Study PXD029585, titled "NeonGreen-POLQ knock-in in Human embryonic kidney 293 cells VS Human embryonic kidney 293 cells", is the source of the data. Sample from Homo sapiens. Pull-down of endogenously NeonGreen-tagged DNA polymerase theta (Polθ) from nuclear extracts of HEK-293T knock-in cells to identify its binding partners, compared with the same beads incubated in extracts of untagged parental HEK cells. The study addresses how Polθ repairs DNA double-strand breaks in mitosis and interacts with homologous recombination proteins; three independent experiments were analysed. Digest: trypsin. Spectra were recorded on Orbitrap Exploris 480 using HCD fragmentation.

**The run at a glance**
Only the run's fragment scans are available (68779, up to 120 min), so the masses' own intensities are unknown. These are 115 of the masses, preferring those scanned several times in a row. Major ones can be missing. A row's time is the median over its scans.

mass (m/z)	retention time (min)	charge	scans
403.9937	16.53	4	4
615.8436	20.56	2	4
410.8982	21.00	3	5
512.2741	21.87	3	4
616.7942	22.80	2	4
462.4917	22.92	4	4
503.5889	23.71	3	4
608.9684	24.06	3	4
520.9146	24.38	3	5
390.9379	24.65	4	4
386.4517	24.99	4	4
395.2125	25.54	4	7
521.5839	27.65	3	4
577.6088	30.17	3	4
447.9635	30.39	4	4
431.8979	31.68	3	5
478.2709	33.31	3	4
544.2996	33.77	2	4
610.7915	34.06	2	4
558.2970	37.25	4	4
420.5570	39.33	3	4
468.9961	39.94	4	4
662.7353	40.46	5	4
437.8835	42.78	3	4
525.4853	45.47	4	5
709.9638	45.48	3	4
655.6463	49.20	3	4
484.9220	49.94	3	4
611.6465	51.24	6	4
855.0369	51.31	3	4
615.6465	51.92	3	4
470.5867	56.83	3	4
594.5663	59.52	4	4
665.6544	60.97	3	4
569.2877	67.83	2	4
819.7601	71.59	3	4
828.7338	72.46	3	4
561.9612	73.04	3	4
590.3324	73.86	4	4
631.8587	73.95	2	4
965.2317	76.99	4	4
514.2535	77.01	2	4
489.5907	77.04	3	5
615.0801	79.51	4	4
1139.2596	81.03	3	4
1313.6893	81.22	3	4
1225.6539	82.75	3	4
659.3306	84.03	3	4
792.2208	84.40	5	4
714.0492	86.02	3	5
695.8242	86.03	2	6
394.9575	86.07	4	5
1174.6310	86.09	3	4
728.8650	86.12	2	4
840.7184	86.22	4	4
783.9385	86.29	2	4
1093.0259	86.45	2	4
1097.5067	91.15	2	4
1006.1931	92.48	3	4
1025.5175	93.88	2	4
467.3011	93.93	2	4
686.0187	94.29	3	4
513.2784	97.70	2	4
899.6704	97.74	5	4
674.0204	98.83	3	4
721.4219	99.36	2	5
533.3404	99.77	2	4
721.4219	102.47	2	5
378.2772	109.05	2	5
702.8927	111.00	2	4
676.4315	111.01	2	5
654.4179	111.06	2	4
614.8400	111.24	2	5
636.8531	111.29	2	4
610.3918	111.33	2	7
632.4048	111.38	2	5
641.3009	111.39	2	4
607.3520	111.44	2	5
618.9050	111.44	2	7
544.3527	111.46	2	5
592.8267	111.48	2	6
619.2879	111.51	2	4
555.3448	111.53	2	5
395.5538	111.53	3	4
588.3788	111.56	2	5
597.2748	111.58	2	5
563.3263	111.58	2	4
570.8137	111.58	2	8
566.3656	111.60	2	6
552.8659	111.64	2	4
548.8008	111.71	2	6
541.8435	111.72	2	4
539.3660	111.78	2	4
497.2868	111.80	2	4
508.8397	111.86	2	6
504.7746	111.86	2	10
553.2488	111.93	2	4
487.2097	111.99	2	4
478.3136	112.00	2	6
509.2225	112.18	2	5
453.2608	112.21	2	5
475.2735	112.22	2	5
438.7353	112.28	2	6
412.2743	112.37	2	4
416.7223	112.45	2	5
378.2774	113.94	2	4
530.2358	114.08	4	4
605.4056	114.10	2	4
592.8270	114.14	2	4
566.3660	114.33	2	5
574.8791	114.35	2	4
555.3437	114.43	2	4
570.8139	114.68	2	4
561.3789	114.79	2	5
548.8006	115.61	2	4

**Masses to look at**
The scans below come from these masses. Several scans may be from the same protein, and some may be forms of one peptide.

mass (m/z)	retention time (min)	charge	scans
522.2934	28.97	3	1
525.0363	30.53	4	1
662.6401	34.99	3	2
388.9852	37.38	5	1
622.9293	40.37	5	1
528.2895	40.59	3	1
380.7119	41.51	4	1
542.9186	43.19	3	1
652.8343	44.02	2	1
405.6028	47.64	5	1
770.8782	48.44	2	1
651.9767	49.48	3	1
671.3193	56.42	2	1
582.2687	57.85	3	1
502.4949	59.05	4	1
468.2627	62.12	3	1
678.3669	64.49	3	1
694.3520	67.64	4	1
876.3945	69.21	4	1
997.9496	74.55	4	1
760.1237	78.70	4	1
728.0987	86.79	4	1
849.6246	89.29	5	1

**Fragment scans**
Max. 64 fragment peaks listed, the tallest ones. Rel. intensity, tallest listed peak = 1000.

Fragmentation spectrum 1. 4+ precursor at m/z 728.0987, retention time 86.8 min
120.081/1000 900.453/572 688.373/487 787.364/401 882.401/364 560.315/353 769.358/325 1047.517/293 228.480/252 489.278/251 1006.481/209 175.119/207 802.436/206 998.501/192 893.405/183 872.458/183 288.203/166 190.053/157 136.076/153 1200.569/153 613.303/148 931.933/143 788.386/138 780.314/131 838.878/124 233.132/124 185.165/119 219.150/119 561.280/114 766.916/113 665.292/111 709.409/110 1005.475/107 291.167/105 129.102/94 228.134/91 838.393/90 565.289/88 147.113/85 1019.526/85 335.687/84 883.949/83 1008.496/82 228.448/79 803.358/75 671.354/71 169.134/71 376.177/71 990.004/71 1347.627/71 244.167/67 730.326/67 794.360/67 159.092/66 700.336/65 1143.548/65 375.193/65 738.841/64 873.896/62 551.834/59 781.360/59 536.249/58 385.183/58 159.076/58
Candidates, best first:
* RNLNDSSLFVSAEEFGHLLDENMGSK (very strong)
Protein: CCAAT/enhancer-binding protein zeta (CEBPZ, Q03701)
Marked peaks: 147.113 [y1] | 291.167 [y3] | 536.249 [y5] | 665.292 [y6] | 780.314 [y7] | 893.405 [y8] | 1006.481 [y9] | 1143.548 [y10] | 1200.569 [y11] | 1347.627 [y12] | 738.841 [y13^2] | 803.358 [y14^2] | 838.878 [y15^2] | 882.401 [y16^2] | 931.933 [y17^2] | 1005.475 [y18^2] | 613.303 [b5] | 700.336 [b6] | 787.364 [b7] | 900.453 [b8] | 1047.517 [b9] | 129.102 [y1-H2O] | 730.326 [y13-NH3^2] | 794.360 [y14-H2O^2] | 873.896 [y16-NH3^2] | 769.358 [b7-H2O] | 385.183 [b7-H2O^2] | 565.289 [b10-NH3^2] | 872.458 [a8] | 1019.526 [a9] | 159.076 [internal SA] | 228.134 [internal NL] | 120.081 [immonium F]

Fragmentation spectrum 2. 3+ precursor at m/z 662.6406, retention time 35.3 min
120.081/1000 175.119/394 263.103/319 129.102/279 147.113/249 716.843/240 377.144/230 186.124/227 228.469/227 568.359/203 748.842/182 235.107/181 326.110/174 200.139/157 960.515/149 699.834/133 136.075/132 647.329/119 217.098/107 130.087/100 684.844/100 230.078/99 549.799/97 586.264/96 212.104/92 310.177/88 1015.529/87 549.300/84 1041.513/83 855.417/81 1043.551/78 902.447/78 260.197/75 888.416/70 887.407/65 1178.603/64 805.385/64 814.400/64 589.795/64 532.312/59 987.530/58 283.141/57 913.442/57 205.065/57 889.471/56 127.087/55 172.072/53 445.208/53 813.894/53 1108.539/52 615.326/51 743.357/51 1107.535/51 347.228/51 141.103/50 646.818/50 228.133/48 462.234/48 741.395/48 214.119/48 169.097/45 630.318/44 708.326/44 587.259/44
Candidates, best first:
* FDNIGM[+15.9949]NAM[+15.9949]ANKDNASLK (very strong)
Protein: CCAAT/enhancer-binding protein zeta (CEBPZ, Q03701)
Marked peaks: 147.113 [y1] | 260.197 [y2] | 347.228 [y3] | 532.312 [y5] | 647.329 [y6] | 889.471 [y8] | 960.515 [y9] | 1107.535 [y10] | 589.795 [y11^2] | 646.818 [y12^2] | 748.842 [y14^2] | 805.385 [y15^2] | 263.103 [b2] | 377.144 [b3] | 129.102 [y1-H2O] | 130.087 [y1-NH3] | 630.318 [y6-NH3] | 1043.551 [y10-CH4SO] | 716.843 [y14-CH4SO^2] | 235.107 [a2] | 200.139 [internal NI-CO] | 205.065 [internal GM[+15.9949]] | 228.133 [internal NI] | 230.078 [internal DN] | 120.081 [immonium F] | 1108.539 [y10+i]

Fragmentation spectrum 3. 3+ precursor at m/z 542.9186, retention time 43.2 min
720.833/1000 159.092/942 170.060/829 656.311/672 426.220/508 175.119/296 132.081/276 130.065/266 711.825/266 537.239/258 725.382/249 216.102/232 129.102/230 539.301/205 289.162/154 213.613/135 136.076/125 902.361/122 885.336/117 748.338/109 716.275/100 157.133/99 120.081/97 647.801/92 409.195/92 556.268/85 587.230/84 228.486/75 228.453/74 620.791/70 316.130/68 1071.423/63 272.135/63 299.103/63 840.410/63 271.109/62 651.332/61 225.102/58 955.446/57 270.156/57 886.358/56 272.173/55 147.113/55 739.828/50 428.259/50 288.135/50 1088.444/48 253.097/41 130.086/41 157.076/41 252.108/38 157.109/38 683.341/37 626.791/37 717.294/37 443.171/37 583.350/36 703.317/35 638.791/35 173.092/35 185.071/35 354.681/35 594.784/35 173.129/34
Candidates, best first:
* WEAERDDWLHNR (very strong)
Protein: CCAAT/enhancer-binding protein zeta (CEBPZ, Q03701)
Marked peaks: 175.119 [y1] | 289.162 [y2] | 426.220 [y3] | 213.613 [y3^2] | 539.301 [y4] | 270.156 [y4^2] | 725.382 [y5] | 840.410 [y6] | 955.446 [y7] | 556.268 [y8^2] | 620.791 [y9^2] | 656.311 [y10^2] | 720.833 [y11^2] | 316.130 [b2] | 902.361 [b7] | 1088.444 [b8] | 157.109 [y1-H2O] | 272.135 [y2-NH3] | 409.195 [y3-NH3] | 354.681 [y5-NH3^2] | 647.801 [y10-NH3^2] | 711.825 [y11-H2O^2] | 885.336 [b7-NH3] | 443.171 [b7-NH3^2] | 1071.423 [b8-NH3] | 288.135 [a2] | 537.239 [precursor-NH3^3] | 252.108 [internal HN] | 159.092 [immonium W]

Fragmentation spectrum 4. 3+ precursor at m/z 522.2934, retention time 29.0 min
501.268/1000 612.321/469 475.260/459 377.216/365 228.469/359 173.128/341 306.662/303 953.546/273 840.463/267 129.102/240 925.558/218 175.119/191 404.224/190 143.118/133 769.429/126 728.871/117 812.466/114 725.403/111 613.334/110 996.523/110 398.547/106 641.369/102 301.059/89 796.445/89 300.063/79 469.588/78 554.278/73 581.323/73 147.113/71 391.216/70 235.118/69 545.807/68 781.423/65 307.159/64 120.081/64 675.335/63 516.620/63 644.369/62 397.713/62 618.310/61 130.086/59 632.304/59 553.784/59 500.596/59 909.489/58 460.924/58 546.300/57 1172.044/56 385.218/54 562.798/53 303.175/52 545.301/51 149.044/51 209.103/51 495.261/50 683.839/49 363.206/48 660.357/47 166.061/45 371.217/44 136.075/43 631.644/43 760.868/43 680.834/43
Candidates, best first:
* GIGRGTVQALHATGAR (very strong)
Protein: L-xylulose reductase (DCXR, Q7Z4W1)
Marked peaks: 175.119 [y1] | 303.175 [y3] | 404.224 [y4] | 475.260 [y5] | 612.321 [y6] | 306.662 [y6^2] | 725.403 [y7] | 363.206 [y7^2] | 796.445 [y8] | 641.369 [b7] | 769.429 [b8] | 385.218 [b8^2] | 840.463 [b9] | 953.546 [b10] | 545.807 [b11^2] | 581.323 [b12^2] | 660.357 [b14^2] | 143.118 [a2] | 812.466 [a9] | 925.558 [a10] | 516.620 [precursor-NH3^3]

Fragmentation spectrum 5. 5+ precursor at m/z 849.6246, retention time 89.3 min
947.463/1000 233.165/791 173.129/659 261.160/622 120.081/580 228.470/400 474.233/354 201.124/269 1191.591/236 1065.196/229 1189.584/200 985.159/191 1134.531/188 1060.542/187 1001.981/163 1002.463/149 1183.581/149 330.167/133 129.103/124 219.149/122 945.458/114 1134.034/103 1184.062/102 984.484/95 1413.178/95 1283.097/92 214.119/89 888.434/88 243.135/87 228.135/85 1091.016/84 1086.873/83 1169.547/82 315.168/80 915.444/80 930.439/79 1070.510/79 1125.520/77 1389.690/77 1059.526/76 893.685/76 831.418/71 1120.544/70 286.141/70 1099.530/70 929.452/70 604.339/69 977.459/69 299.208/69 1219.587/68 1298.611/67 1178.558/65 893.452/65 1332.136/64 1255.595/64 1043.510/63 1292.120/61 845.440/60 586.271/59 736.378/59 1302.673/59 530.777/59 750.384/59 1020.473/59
Candidates, best first: unassigned

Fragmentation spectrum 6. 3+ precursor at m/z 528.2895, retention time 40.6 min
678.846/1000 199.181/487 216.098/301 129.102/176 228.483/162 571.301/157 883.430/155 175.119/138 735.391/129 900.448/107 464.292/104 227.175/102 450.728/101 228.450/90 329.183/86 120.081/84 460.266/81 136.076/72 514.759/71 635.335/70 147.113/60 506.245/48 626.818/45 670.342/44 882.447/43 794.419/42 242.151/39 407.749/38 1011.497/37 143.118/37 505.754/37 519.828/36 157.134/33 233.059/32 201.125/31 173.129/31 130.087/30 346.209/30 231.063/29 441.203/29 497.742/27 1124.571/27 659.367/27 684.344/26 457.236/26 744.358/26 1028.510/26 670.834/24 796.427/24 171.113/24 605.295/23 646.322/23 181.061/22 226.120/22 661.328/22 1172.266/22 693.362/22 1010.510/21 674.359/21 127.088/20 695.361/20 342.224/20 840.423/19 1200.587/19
Candidates, best first:
* LISQIQPEVDRER (very strong)
Protein: Lymphoid-specific helicase (HELLS, Q9NRZ9)
Marked peaks: 175.119 [y1] | 460.266 [y3] | 674.359 [y5] | 900.448 [y7] | 450.728 [y7^2] | 1028.510 [y8] | 514.759 [y8^2] | 571.301 [y9^2] | 635.335 [y10^2] | 678.846 [y11^2] | 735.391 [y12^2] | 227.175 [b2] | 882.447 [y7-H2O] | 883.430 [y7-NH3] | 1010.510 [y8-H2O] | 1011.497 [y8-NH3] | 505.754 [y8-H2O^2] | 506.245 [y8-NH3^2] | 1124.571 [y9-NH3] | 626.818 [y10-NH3^2] | 670.342 [y11-NH3^2] | 199.181 [a2] | 173.129 [internal IS-CO] | 201.125 [internal IS] | 216.098 [internal SQ] | 226.120 [internal QP] | 242.151 [internal QI] | 329.183 [internal ISQ]

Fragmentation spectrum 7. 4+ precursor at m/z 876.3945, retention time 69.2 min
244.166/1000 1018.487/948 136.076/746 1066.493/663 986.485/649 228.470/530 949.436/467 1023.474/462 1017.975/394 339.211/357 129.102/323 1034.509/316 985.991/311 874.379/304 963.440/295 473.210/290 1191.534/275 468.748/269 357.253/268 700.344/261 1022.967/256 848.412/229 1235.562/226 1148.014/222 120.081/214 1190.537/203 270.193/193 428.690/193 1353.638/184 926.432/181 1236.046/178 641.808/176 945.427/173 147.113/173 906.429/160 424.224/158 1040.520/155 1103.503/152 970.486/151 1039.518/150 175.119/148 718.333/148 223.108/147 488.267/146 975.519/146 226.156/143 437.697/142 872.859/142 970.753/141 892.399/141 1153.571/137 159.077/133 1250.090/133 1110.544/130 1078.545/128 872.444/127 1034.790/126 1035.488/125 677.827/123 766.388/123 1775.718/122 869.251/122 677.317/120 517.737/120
Candidates, best first: unknown

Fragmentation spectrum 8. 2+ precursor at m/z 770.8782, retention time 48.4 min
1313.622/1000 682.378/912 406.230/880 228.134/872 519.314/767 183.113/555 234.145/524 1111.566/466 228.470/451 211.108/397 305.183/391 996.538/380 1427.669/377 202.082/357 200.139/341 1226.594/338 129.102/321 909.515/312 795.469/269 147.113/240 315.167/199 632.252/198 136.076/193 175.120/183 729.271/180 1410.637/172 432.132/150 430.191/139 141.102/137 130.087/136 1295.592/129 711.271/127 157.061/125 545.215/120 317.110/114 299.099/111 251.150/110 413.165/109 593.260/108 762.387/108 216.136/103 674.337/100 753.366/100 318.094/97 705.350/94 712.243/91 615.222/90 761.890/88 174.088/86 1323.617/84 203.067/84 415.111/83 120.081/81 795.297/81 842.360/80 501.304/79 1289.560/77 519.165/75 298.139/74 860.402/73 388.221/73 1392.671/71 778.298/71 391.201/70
Candidates, best first:
* INSDDSNLYLTASK (very strong)
Protein: Ras-related protein Rab-34 (RAB34, Q9BZG1)
Marked peaks: 147.113 [y1] | 234.145 [y2] | 305.183 [y3] | 406.230 [y4] | 519.314 [y5] | 682.378 [y6] | 795.469 [y7] | 996.538 [y9] | 1111.566 [y10] | 1226.594 [y11] | 1313.622 [y12] | 1427.669 [y13] | 228.134 [b2] | 315.167 [b3] | 430.191 [b4] | 632.252 [b6] | 129.102 [y1-H2O] | 130.087 [y1-NH3] | 216.136 [y2-H2O] | 388.221 [y4-H2O] | 501.304 [y5-H2O] | 1410.637 [y13-NH3] | 211.108 [b2-NH3] | 298.139 [b3-NH3] | 413.165 [b4-NH3] | 615.222 [b6-NH3] | 729.271 [b7-NH3] | 842.360 [b8-NH3] | 200.139 [a2] | 174.088 [internal NS-CO] | 202.082 [internal NS] | 203.067 [internal SD] | 299.099 [internal NSD-H2O] | 317.110 [internal NSD] | 318.094 [internal SDD] | 391.201 [internal NLY] | 136.076 [immonium Y]

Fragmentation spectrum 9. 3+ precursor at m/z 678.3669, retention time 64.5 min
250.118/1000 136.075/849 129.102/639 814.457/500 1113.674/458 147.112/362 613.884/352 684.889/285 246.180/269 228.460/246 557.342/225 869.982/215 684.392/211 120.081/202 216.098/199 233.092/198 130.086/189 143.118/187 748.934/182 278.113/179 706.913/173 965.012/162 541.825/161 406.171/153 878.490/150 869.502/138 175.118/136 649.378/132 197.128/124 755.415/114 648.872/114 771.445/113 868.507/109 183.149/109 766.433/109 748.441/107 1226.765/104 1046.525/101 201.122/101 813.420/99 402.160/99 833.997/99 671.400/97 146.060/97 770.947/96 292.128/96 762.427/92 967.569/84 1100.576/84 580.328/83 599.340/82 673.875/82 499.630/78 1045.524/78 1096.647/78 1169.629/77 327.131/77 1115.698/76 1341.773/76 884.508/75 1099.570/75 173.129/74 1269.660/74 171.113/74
Candidates, best first:
* NYQSQADIPIRSPFGIVK (very strong)
Protein: Zinc finger protein 638 (ZNF638, Q14966)
Marked peaks: 147.112 [y1] | 246.180 [y2] | 1113.674 [y10] | 557.342 [y10^2] | 1226.765 [y11] | 613.884 [y11^2] | 1341.773 [y12] | 671.400 [y12^2] | 706.913 [y13^2] | 770.947 [y14^2] | 814.457 [y15^2] | 878.490 [y16^2] | 278.113 [b2] | 406.171 [b3] | 129.102 [y1-H2O] | 130.086 [y1-NH3] | 1096.647 [y10-NH3] | 762.427 [y14-NH3^2] | 869.982 [y16-NH3^2] | 250.118 [a2] | 143.118 [internal GI-CO] | 171.113 [internal GI] | 216.098 [internal QS] | 292.128 [internal YQ] | 402.160 [internal SQAD] | 120.081 [immonium F] | 136.075 [immonium Y] | 771.445 [y14^2+i]

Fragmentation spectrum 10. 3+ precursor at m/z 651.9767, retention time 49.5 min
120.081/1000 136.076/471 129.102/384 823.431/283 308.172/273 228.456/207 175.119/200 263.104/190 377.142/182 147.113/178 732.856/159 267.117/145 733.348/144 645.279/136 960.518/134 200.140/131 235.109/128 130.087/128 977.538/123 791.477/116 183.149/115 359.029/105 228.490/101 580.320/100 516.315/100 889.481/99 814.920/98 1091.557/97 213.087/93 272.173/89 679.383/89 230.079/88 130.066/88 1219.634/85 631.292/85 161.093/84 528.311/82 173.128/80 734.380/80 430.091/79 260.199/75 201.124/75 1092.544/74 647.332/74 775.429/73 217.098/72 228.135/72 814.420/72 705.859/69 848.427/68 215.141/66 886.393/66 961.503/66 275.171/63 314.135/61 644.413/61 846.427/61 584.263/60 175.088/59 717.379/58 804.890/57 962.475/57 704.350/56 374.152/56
Against scan 2, this peptide measures about 31.99 Da lighter. The peaks in common include that scan's b2, b3, y1, y2, y6, y8 and y9. Moved by the same mass, divided by the ion's charge: that scan's y14^2 to 732.856.
Candidates, best first:
* FDNIGMNAMANKDNASLK (very strong)
Protein: CCAAT/enhancer-binding protein zeta (CEBPZ, Q03701)
Marked peaks: 147.113 [y1] | 260.199 [y2] | 647.332 [y6] | 775.429 [y7] | 889.481 [y8] | 960.518 [y9] | 1091.557 [y10] | 704.350 [y13^2] | 732.856 [y14^2] | 846.427 [y16^2] | 263.104 [b2] | 377.142 [b3] | 129.102 [y1-H2O] | 130.087 [y1-NH3] | 201.124 [y4-NH3^2] | 645.279 [b12-H2O^2] | 235.109 [a2] | 374.152 [internal GMNA] | 120.081 [immonium F]

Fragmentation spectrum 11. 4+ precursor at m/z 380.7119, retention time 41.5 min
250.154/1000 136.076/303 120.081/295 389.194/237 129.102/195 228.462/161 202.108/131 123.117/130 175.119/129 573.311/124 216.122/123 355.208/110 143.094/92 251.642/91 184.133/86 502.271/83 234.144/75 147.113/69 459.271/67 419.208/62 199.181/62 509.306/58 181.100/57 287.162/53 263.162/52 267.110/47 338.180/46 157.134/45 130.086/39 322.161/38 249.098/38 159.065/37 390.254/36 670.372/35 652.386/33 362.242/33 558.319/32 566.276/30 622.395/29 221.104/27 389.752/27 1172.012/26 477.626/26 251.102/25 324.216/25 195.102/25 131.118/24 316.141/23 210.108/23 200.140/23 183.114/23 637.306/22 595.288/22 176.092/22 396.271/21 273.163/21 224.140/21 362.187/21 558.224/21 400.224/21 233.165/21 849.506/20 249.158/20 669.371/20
Candidates, best first:
* LYQHEINLFKSK (very strong)
Protein: CCAAT/enhancer-binding protein zeta (CEBPZ, Q03701)
Marked peaks: 147.113 [y1] | 234.144 [y2] | 362.242 [y3] | 509.306 [y4] | 622.395 [y5] | 849.506 [y7] | 558.319 [y9^2] | 129.102 [y1-H2O] | 130.086 [y1-NH3] | 249.158 [a2] | 120.081 [immonium F] | 136.076 [immonium Y]

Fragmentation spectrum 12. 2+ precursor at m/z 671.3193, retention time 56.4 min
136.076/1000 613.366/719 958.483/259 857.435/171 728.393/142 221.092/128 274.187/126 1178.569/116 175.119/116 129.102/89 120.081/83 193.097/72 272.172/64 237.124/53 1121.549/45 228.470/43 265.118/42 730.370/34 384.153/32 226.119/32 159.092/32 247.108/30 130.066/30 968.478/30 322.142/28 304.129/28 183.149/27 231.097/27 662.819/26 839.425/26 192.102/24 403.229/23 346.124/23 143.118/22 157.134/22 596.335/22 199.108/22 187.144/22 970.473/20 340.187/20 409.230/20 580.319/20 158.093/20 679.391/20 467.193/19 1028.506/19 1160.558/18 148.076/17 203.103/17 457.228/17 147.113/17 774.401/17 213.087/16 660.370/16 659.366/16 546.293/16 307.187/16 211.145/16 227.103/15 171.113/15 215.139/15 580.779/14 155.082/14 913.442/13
Candidates, best first:
* YGYTEDPLEVR (very strong)
Protein: Zinc finger protein 638 (ZNF638, Q14966)
Marked peaks: 175.119 [y1] | 274.187 [y2] | 403.229 [y3] | 613.366 [y5] | 307.187 [y5^2] | 728.393 [y6] | 857.435 [y7] | 958.483 [y8] | 1121.549 [y9] | 1178.569 [y10] | 221.092 [b2] | 384.153 [b3] | 158.093 [y1-NH3] | 596.335 [y5-NH3] | 839.425 [y7-H2O] | 1160.558 [y10-H2O] | 580.779 [y10-H2O^2] | 467.193 [b4-H2O] | 193.097 [a2] | 183.149 [internal PL-CO] | 203.103 [internal TE-CO] | 211.145 [internal PL] | 213.087 [internal DP] | 231.097 [internal TE] | 237.124 [internal YT-CO] | 247.108 [internal YT-H2O] | 265.118 [internal YT] | 304.129 [internal GYT-H2O] | 322.142 [internal GYT] | 340.187 [internal PLE] | 346.124 [internal TED] | 136.076 [immonium Y]

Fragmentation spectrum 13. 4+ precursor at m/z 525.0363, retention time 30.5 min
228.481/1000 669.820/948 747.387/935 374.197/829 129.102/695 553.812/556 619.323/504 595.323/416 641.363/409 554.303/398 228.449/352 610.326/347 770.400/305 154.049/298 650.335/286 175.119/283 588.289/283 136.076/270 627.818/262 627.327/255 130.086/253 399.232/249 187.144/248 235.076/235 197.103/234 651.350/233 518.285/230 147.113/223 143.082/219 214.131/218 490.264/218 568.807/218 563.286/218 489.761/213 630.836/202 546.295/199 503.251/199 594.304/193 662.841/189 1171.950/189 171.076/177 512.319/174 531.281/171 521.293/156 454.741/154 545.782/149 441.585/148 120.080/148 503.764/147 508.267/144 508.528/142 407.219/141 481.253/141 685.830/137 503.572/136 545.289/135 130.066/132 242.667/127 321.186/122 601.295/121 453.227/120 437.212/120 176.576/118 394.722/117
Candidates, best first:
* GRPPKDEKDLTIPESSTVK (very strong)
Protein: Cytokine-like nuclear factor N-PAC (GLYR1, Q49A26)
Marked peaks: 147.113 [y1] | 521.293 [y5] | 650.335 [y6] | 747.387 [y7] | 374.197 [y7^2] | 595.323 [y11^2] | 214.131 [b2] | 651.350 [b6] | 568.807 [b10^2] | 619.323 [b11^2] | 129.102 [y1-H2O] | 130.086 [y1-NH3] | 197.103 [b2-NH3] | 503.251 [b9-H2O^2] | 610.326 [b11-H2O^2]

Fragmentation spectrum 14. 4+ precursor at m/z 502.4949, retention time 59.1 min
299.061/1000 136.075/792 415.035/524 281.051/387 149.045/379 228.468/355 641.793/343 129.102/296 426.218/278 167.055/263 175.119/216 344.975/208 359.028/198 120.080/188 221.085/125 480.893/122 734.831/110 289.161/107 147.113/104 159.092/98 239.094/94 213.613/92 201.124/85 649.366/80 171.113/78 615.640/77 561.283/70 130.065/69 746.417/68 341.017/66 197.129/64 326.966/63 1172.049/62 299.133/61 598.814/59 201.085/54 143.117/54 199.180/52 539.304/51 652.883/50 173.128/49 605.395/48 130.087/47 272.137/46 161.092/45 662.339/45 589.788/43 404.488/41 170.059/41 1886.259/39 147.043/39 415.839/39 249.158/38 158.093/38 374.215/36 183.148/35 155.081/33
Compared with scan 3, this peptide measures about 380.22 Da heavier. Recurring here: scan 3's y1, y2, y3, y3^2 and y4.
Candidates, best first:
* [-17.0265]-QLRWEAERDDWLHNR (strong)
Protein: CCAAT/enhancer-binding protein zeta (CEBPZ, Q03701)
Marked peaks: 175.119 [y1] | 289.161 [y2] | 426.218 [y3] | 213.613 [y3^2] | 539.304 [y4] | 480.893 [y11^3] | 641.793 [b10^2] | 734.831 [b11^2] | 158.093 [y1-NH3] | 272.137 [y2-NH3] | 197.129 [a2] | 159.092 [immonium W]

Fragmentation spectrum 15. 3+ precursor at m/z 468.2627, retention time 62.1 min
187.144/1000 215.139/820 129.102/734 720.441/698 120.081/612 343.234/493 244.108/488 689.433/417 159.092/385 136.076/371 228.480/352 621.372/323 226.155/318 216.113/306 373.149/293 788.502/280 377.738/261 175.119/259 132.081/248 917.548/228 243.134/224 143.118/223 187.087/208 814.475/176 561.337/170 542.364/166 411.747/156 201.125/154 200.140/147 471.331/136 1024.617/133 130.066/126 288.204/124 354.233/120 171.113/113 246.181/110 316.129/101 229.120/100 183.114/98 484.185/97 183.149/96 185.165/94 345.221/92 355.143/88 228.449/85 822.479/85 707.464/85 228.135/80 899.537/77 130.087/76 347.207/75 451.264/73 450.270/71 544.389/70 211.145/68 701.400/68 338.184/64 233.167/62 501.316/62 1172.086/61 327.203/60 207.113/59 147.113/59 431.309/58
Candidates, best first:
* LEGWEVFAKPKV (very strong)
Protein: NADH dehydrogenase [ubiquinone] 1 alpha subcomplex subunit 11 (NDUFA11, Q86Y39)
Marked peaks: 246.181 [y2] | 343.234 [y3] | 471.331 [y4] | 542.364 [y5] | 689.433 [y6] | 345.221 [y6^2] | 788.502 [y7] | 917.548 [y8] | 243.134 [b2] | 899.537 [y8-H2O] | 450.270 [y8-H2O^2] | 215.139 [a2] | 347.207 [internal FAK] | 355.143 [internal EGW-H2O] | 373.149 [internal EGW] | 120.081 [immonium F] | 159.092 [immonium W]

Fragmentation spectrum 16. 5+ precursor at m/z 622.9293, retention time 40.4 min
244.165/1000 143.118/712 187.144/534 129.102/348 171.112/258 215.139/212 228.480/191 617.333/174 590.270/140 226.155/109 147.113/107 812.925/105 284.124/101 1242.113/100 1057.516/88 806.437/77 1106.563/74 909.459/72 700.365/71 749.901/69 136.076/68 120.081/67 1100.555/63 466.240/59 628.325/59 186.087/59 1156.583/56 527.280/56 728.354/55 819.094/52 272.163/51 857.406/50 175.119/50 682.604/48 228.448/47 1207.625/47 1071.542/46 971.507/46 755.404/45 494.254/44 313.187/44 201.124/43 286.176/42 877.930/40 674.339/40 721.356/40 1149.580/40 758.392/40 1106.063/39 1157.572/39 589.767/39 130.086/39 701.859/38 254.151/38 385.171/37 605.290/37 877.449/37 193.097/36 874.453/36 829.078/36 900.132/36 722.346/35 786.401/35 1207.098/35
Candidates, best first:
* AVTIANSPSKPSEKDSVVSLESQKTPADPK (strong)
Protein: Serum response factor-binding protein 1 (SRFBP1, Q8NEF9)
Marked peaks: 147.113 [y1] | 244.165 [y2] | 527.280 [y5] | 628.325 [y6] | 971.507 [y9] | 1100.555 [y10] | 700.365 [y13^2] | 749.901 [y14^2] | 1071.542 [y20^2] | 786.401 [y22^3] | 909.459 [y26^3] | 171.112 [b2] | 272.163 [b3] | 129.102 [y1-H2O] | 130.086 [y1-NH3] | 226.155 [y2-H2O] | 254.151 [b3-H2O] | 143.118 [a2] | 186.087 [internal AN] | 187.144 [internal TI-CO] | 201.124 [internal VT] | 215.139 [internal TI] | 284.124 [internal PAD] | 286.176 [internal TIA] | 313.187 [internal PSK] | 385.171 [internal TPAD]

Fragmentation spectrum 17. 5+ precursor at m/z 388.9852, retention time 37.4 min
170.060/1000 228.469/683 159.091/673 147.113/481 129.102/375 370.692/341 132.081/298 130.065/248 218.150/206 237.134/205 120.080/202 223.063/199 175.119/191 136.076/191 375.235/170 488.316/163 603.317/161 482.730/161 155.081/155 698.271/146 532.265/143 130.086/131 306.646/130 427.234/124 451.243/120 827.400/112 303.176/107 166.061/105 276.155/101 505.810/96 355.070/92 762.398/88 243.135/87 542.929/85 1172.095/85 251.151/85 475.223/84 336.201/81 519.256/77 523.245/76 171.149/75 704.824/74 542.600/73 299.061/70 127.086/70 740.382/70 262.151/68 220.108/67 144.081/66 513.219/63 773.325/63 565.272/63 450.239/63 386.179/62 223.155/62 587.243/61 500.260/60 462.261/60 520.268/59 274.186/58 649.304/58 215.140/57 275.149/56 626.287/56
Compared with scan 3, this peptide measures about 314.16 Da heavier. Shifted by that mass, divided by the ion's charge: that scan's y2 to 603.317 (y5 here), y3 to 740.382 (y6 here), y3^2 to 370.692 (y6^2 here), y4^2 to 427.234 (y7^2 here).
Candidates, best first:
* WEAERDDWLHNRDAK (very strong)
Protein: CCAAT/enhancer-binding protein zeta (CEBPZ, Q03701)
Marked peaks: 147.113 [y1] | 218.150 [y2] | 603.317 [y5] | 740.382 [y6] | 370.692 [y6^2] | 427.234 [y7^2] | 520.268 [y8^2] | 542.600 [y13^3] | 129.102 [y1-H2O] | 130.086 [y1-NH3] | 626.287 [y10-H2O^2] | 386.179 [internal NRD] | 159.091 [immonium W] | 542.929 [y13^3+i]

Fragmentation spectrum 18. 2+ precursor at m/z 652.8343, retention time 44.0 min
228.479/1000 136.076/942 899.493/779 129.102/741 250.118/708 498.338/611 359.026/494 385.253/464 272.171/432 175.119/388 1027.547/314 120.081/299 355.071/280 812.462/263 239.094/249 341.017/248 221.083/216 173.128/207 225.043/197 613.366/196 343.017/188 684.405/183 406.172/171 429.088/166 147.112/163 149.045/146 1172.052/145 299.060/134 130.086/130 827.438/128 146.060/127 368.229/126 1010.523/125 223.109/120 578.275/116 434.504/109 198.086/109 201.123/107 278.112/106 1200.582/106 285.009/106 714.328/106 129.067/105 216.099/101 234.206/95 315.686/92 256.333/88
Against scan 9, this peptide measures about 728.42 Da lighter. The peaks in common include that scan's b2 and b3. Moved by the same mass: that scan's y10 to 385.253 (y3 here), y11 to 498.338 (y4 here).
Candidates, best first:
* NYQSQADIPIR (very strong)
Protein: Zinc finger protein 638 (ZNF638, Q14966)
Marked peaks: 175.119 [y1] | 385.253 [y3] | 498.338 [y4] | 613.366 [y5] | 684.405 [y6] | 812.462 [y7] | 899.493 [y8] | 1027.547 [y9] | 278.112 [b2] | 406.172 [b3] | 368.229 [y3-NH3] | 1010.523 [y9-NH3] | 250.118 [a2] | 198.086 [internal QS-H2O] | 216.099 [internal QS] | 136.076 [immonium Y]

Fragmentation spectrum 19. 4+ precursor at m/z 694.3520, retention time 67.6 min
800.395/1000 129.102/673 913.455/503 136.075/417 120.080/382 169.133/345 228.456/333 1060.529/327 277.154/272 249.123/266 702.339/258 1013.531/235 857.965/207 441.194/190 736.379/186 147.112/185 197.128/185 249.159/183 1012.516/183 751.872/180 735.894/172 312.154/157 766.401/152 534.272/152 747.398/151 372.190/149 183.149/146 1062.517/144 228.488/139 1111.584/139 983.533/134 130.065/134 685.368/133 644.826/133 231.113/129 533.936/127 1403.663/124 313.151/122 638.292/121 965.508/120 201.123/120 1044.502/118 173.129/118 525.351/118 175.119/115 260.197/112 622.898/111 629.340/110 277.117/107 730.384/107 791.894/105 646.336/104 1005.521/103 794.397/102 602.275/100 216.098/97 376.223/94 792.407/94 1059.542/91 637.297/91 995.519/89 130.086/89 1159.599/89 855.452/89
Candidates, best first:
* EFLAKEESQIPVDEVFFHRYYK (very strong)
Protein: CCAAT/enhancer-binding protein zeta (CEBPZ, Q03701)
Marked peaks: 147.112 [y1] | 629.340 [y4] | 766.401 [y5] | 913.455 [y6] | 1060.529 [y7] | 1159.599 [y8] | 644.826 [y9^2] | 1403.663 [y10] | 702.339 [y10^2] | 751.872 [y11^2] | 800.395 [y12^2] | 533.936 [y12^3] | 277.117 [b2] | 1062.517 [b9] | 129.102 [y1-H2O] | 130.086 [y1-NH3] | 791.894 [y12-NH3^2] | 372.190 [b3-H2O] | 1044.502 [b9-H2O] | 249.123 [a2] | 169.133 [internal PV-CO] | 197.128 [internal PV] | 216.098 [internal SQ] | 312.154 [internal PVD] | 441.194 [internal PVDE] | 120.080 [immonium F] | 136.075 [immonium Y] | 534.272 [y12^3+i]

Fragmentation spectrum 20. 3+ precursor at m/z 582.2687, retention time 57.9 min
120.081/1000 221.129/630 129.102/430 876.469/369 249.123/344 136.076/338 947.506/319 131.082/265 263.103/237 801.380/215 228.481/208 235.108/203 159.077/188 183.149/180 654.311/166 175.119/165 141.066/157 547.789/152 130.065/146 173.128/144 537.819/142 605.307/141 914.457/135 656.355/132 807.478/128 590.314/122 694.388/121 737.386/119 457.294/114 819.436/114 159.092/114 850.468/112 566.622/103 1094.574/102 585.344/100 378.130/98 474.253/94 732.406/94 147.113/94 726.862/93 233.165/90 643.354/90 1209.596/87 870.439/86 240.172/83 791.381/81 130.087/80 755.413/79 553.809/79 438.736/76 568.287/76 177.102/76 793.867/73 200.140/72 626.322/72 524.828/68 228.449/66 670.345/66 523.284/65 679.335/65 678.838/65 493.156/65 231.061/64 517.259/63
Candidates, best first:
* GTDDFDFAGSFQGPRK (very strong)
Protein: CCAAT/enhancer-binding protein zeta (CEBPZ, Q03701)
Marked peaks: 147.113 [y1] | 457.294 [y4] | 585.344 [y5] | 732.406 [y6] | 819.436 [y7] | 876.469 [y8] | 438.736 [y8^2] | 947.506 [y9] | 474.253 [y9^2] | 1094.574 [y10] | 547.789 [y10^2] | 1209.596 [y11] | 605.307 [y11^2] | 678.838 [y12^2] | 793.867 [y14^2] | 159.077 [b2] | 129.102 [y1-H2O] | 130.087 [y1-NH3] | 141.066 [b2-H2O] | 131.082 [a2] | 378.130 [internal DDF] | 493.156 [internal DDFD] | 120.081 [immonium F] | 679.335 [y12^2+i]

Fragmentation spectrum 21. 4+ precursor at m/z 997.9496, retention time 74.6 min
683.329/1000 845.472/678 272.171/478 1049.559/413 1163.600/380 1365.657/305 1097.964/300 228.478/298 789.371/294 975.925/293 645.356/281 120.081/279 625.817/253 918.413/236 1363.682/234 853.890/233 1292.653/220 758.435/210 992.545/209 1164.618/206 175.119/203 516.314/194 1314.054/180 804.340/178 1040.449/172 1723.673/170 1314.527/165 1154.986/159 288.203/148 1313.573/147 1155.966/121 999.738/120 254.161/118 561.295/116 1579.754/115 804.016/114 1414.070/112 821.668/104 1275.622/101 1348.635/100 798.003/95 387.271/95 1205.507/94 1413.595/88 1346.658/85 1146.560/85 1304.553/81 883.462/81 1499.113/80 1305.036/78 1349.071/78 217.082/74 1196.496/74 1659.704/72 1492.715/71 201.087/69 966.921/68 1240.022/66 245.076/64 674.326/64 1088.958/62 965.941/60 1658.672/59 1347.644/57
Candidates, best first:
* RPWRPEEAVEDPDEEDEDNTSEAENGFSLEEVLR (very strong)
Protein: CCAAT/enhancer-binding protein zeta (CEBPZ, Q03701)
Marked peaks: 175.119 [y1] | 288.203 [y2] | 387.271 [y3] | 516.314 [y4] | 645.356 [y5] | 758.435 [y6] | 845.472 [y7] | 992.545 [y8] | 1049.559 [y9] | 1163.600 [y10] | 1292.653 [y11] | 1363.682 [y12] | 1492.715 [y13] | 1579.754 [y14] | 254.161 [b2] | 561.295 [b9^2] | 625.817 [b10^2] | 1365.657 [b11] | 683.329 [b11^2] | 789.371 [b13^2] | 853.890 [b14^2] | 918.413 [b15^2] | 975.925 [b16^2] | 1040.449 [b17^2] | 1097.964 [b18^2] | 1154.986 [b19^2] | 1205.507 [b20^2] | 804.016 [b20^3] | 1349.071 [b23^2] | 1413.595 [b24^2] | 1499.113 [b26^2] | 999.738 [b26^3] | 1275.622 [y11-NH3] | 1346.658 [y12-NH3] | 1347.644 [b11-H2O] | 1348.635 [b11-NH3] | 674.326 [b11-H2O^2] | 966.921 [b16-H2O^2] | 1088.958 [b18-H2O^2] | 1196.496 [b20-H2O^2] | 1240.022 [b21-H2O^2] | 1304.553 [b22-H2O^2] | 1305.036 [b22-NH3^2] | 201.087 [internal EA] | 217.082 [internal SE] | 245.076 [internal ED] | 120.081 [immonium F]

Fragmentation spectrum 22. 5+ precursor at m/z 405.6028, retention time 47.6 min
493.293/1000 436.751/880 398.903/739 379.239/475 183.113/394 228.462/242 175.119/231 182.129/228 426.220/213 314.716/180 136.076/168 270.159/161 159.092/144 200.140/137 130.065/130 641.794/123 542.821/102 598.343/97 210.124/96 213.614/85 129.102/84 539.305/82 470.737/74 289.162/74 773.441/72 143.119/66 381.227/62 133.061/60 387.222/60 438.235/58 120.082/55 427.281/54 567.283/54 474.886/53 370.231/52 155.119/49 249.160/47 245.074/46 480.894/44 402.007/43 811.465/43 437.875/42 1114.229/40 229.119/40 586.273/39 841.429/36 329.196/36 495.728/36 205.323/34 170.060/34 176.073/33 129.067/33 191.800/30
Compared with scan 14, the neutral mass is about 17.03 Da heavier. Shared peaks include scan 14's y1, y2, y3, y3^2, y4 and y11^3.
Candidates, best first:
* QLRWEAERDDWLHNR (strong)
Protein: CCAAT/enhancer-binding protein zeta (CEBPZ, Q03701)
Marked peaks: 175.119 [y1] | 289.162 [y2] | 426.220 [y3] | 213.614 [y3^2] | 539.305 [y4] | 270.159 [y4^2] | 437.875 [y10^3] | 480.894 [y11^3] | 381.227 [b3-NH3] | 641.794 [b10-NH3^2] | 402.007 [precursor-H2O^5] | 159.092 [immonium W]

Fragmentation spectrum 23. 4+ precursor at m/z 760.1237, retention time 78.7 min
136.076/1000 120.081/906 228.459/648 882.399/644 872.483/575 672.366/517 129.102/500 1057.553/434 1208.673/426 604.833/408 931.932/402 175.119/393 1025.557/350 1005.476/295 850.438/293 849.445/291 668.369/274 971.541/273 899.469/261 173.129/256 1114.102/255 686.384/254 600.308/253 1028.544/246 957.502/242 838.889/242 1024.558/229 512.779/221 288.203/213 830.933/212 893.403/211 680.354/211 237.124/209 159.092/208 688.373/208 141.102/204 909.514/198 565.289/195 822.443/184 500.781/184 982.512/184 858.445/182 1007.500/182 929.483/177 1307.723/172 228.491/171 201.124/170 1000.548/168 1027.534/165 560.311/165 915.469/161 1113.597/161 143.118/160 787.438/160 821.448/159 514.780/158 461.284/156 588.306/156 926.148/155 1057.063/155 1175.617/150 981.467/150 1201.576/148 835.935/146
Compared with scan 1, this peptide measures about 128.10 Da heavier. The peaks in common include scan 1's y8, y15^2, y16^2, y17^2 and y18^2. Shifted by that mass: scan 1's b7 to 915.469 (b8 here), b8 to 1028.544 (b9 here), b9 to 1175.617 (b10 here).
Candidates, best first:
* KRNLNDSSLFVSAEEFGHLLDENMGSK (weak)
Protein: CCAAT/enhancer-binding protein zeta (CEBPZ, Q03701), if the peptide is right
Marked peaks: 893.403 [y8] | 838.889 [y15^2] | 882.399 [y16^2] | 931.932 [y17^2] | 1005.476 [y18^2] | 915.469 [b8] | 1028.544 [b9] | 514.780 [b9^2] | 1175.617 [b10] | 588.306 [b10^2] | 129.102 [y1-H2O] | 672.366 [b12-H2O^2] | 1007.500 [b18-H2O^2] | 1000.548 [a9] | 120.081 [immonium F]

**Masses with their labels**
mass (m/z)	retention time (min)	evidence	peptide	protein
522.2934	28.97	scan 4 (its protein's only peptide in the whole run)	GIGRGTVQALHATGAR	DCXR (rests on one peptide)
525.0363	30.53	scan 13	GRPPKDEKDLTIPESSTVK	GLYR1
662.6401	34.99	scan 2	FDNIGM[+15.9949]NAM[+15.9949]ANKDNASLK	CEBPZ
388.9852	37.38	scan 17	WEAERDDWLHNRDAK	CEBPZ
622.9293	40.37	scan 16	AVTIANSPSKPSEKDSVVSLESQKTPADPK	SRFBP1
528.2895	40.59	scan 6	LISQIQPEVDRER	HELLS
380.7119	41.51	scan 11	LYQHEINLFKSK	CEBPZ
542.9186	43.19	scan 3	WEAERDDWLHNR	CEBPZ
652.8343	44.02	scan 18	NYQSQADIPIR	ZNF638
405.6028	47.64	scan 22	QLRWEAERDDWLHNR	CEBPZ
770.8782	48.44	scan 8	INSDDSNLYLTASK	RAB34
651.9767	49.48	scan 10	FDNIGMNAMANKDNASLK	CEBPZ
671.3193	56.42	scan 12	YGYTEDPLEVR	ZNF638
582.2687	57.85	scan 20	GTDDFDFAGSFQGPRK	CEBPZ
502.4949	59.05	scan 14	[-17.0265]-QLRWEAERDDWLHNR	CEBPZ
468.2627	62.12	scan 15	LEGWEVFAKPKV	NDUFA11
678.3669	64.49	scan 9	NYQSQADIPIRSPFGIVK	ZNF638
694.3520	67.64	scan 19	EFLAKEESQIPVDEVFFHRYYK	CEBPZ
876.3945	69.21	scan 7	unassigned	-
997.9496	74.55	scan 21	RPWRPEEAVEDPDEEDEDNTSEAENGFSLEEVLR	CEBPZ
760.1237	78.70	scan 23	KRNLNDSSLFVSAEEFGHLLDENMGSK (uncertain)	CEBPZ, if the peptide is right
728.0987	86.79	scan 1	RNLNDSSLFVSAEEFGHLLDENMGSK	CEBPZ
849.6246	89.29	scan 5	unassigned	-

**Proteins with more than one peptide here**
- Scans 1, 2, 3, 10, 11, 14, 17, 19, 20, 21 and 22: 9 peptides of CCAAT/enhancer-binding protein zeta (CEBPZ, Q03701). These scans cover residues 14-47, 212-223, 798-819, 950-965 and 968-1029 of its 1054 residues. Scan 23 may belong here too.
- Scans 9, 12 and 18: 3 peptides of Zinc finger protein 638 (ZNF638, Q14966). These scans cover residues 217-227 and 372-389 of its 1978 residues.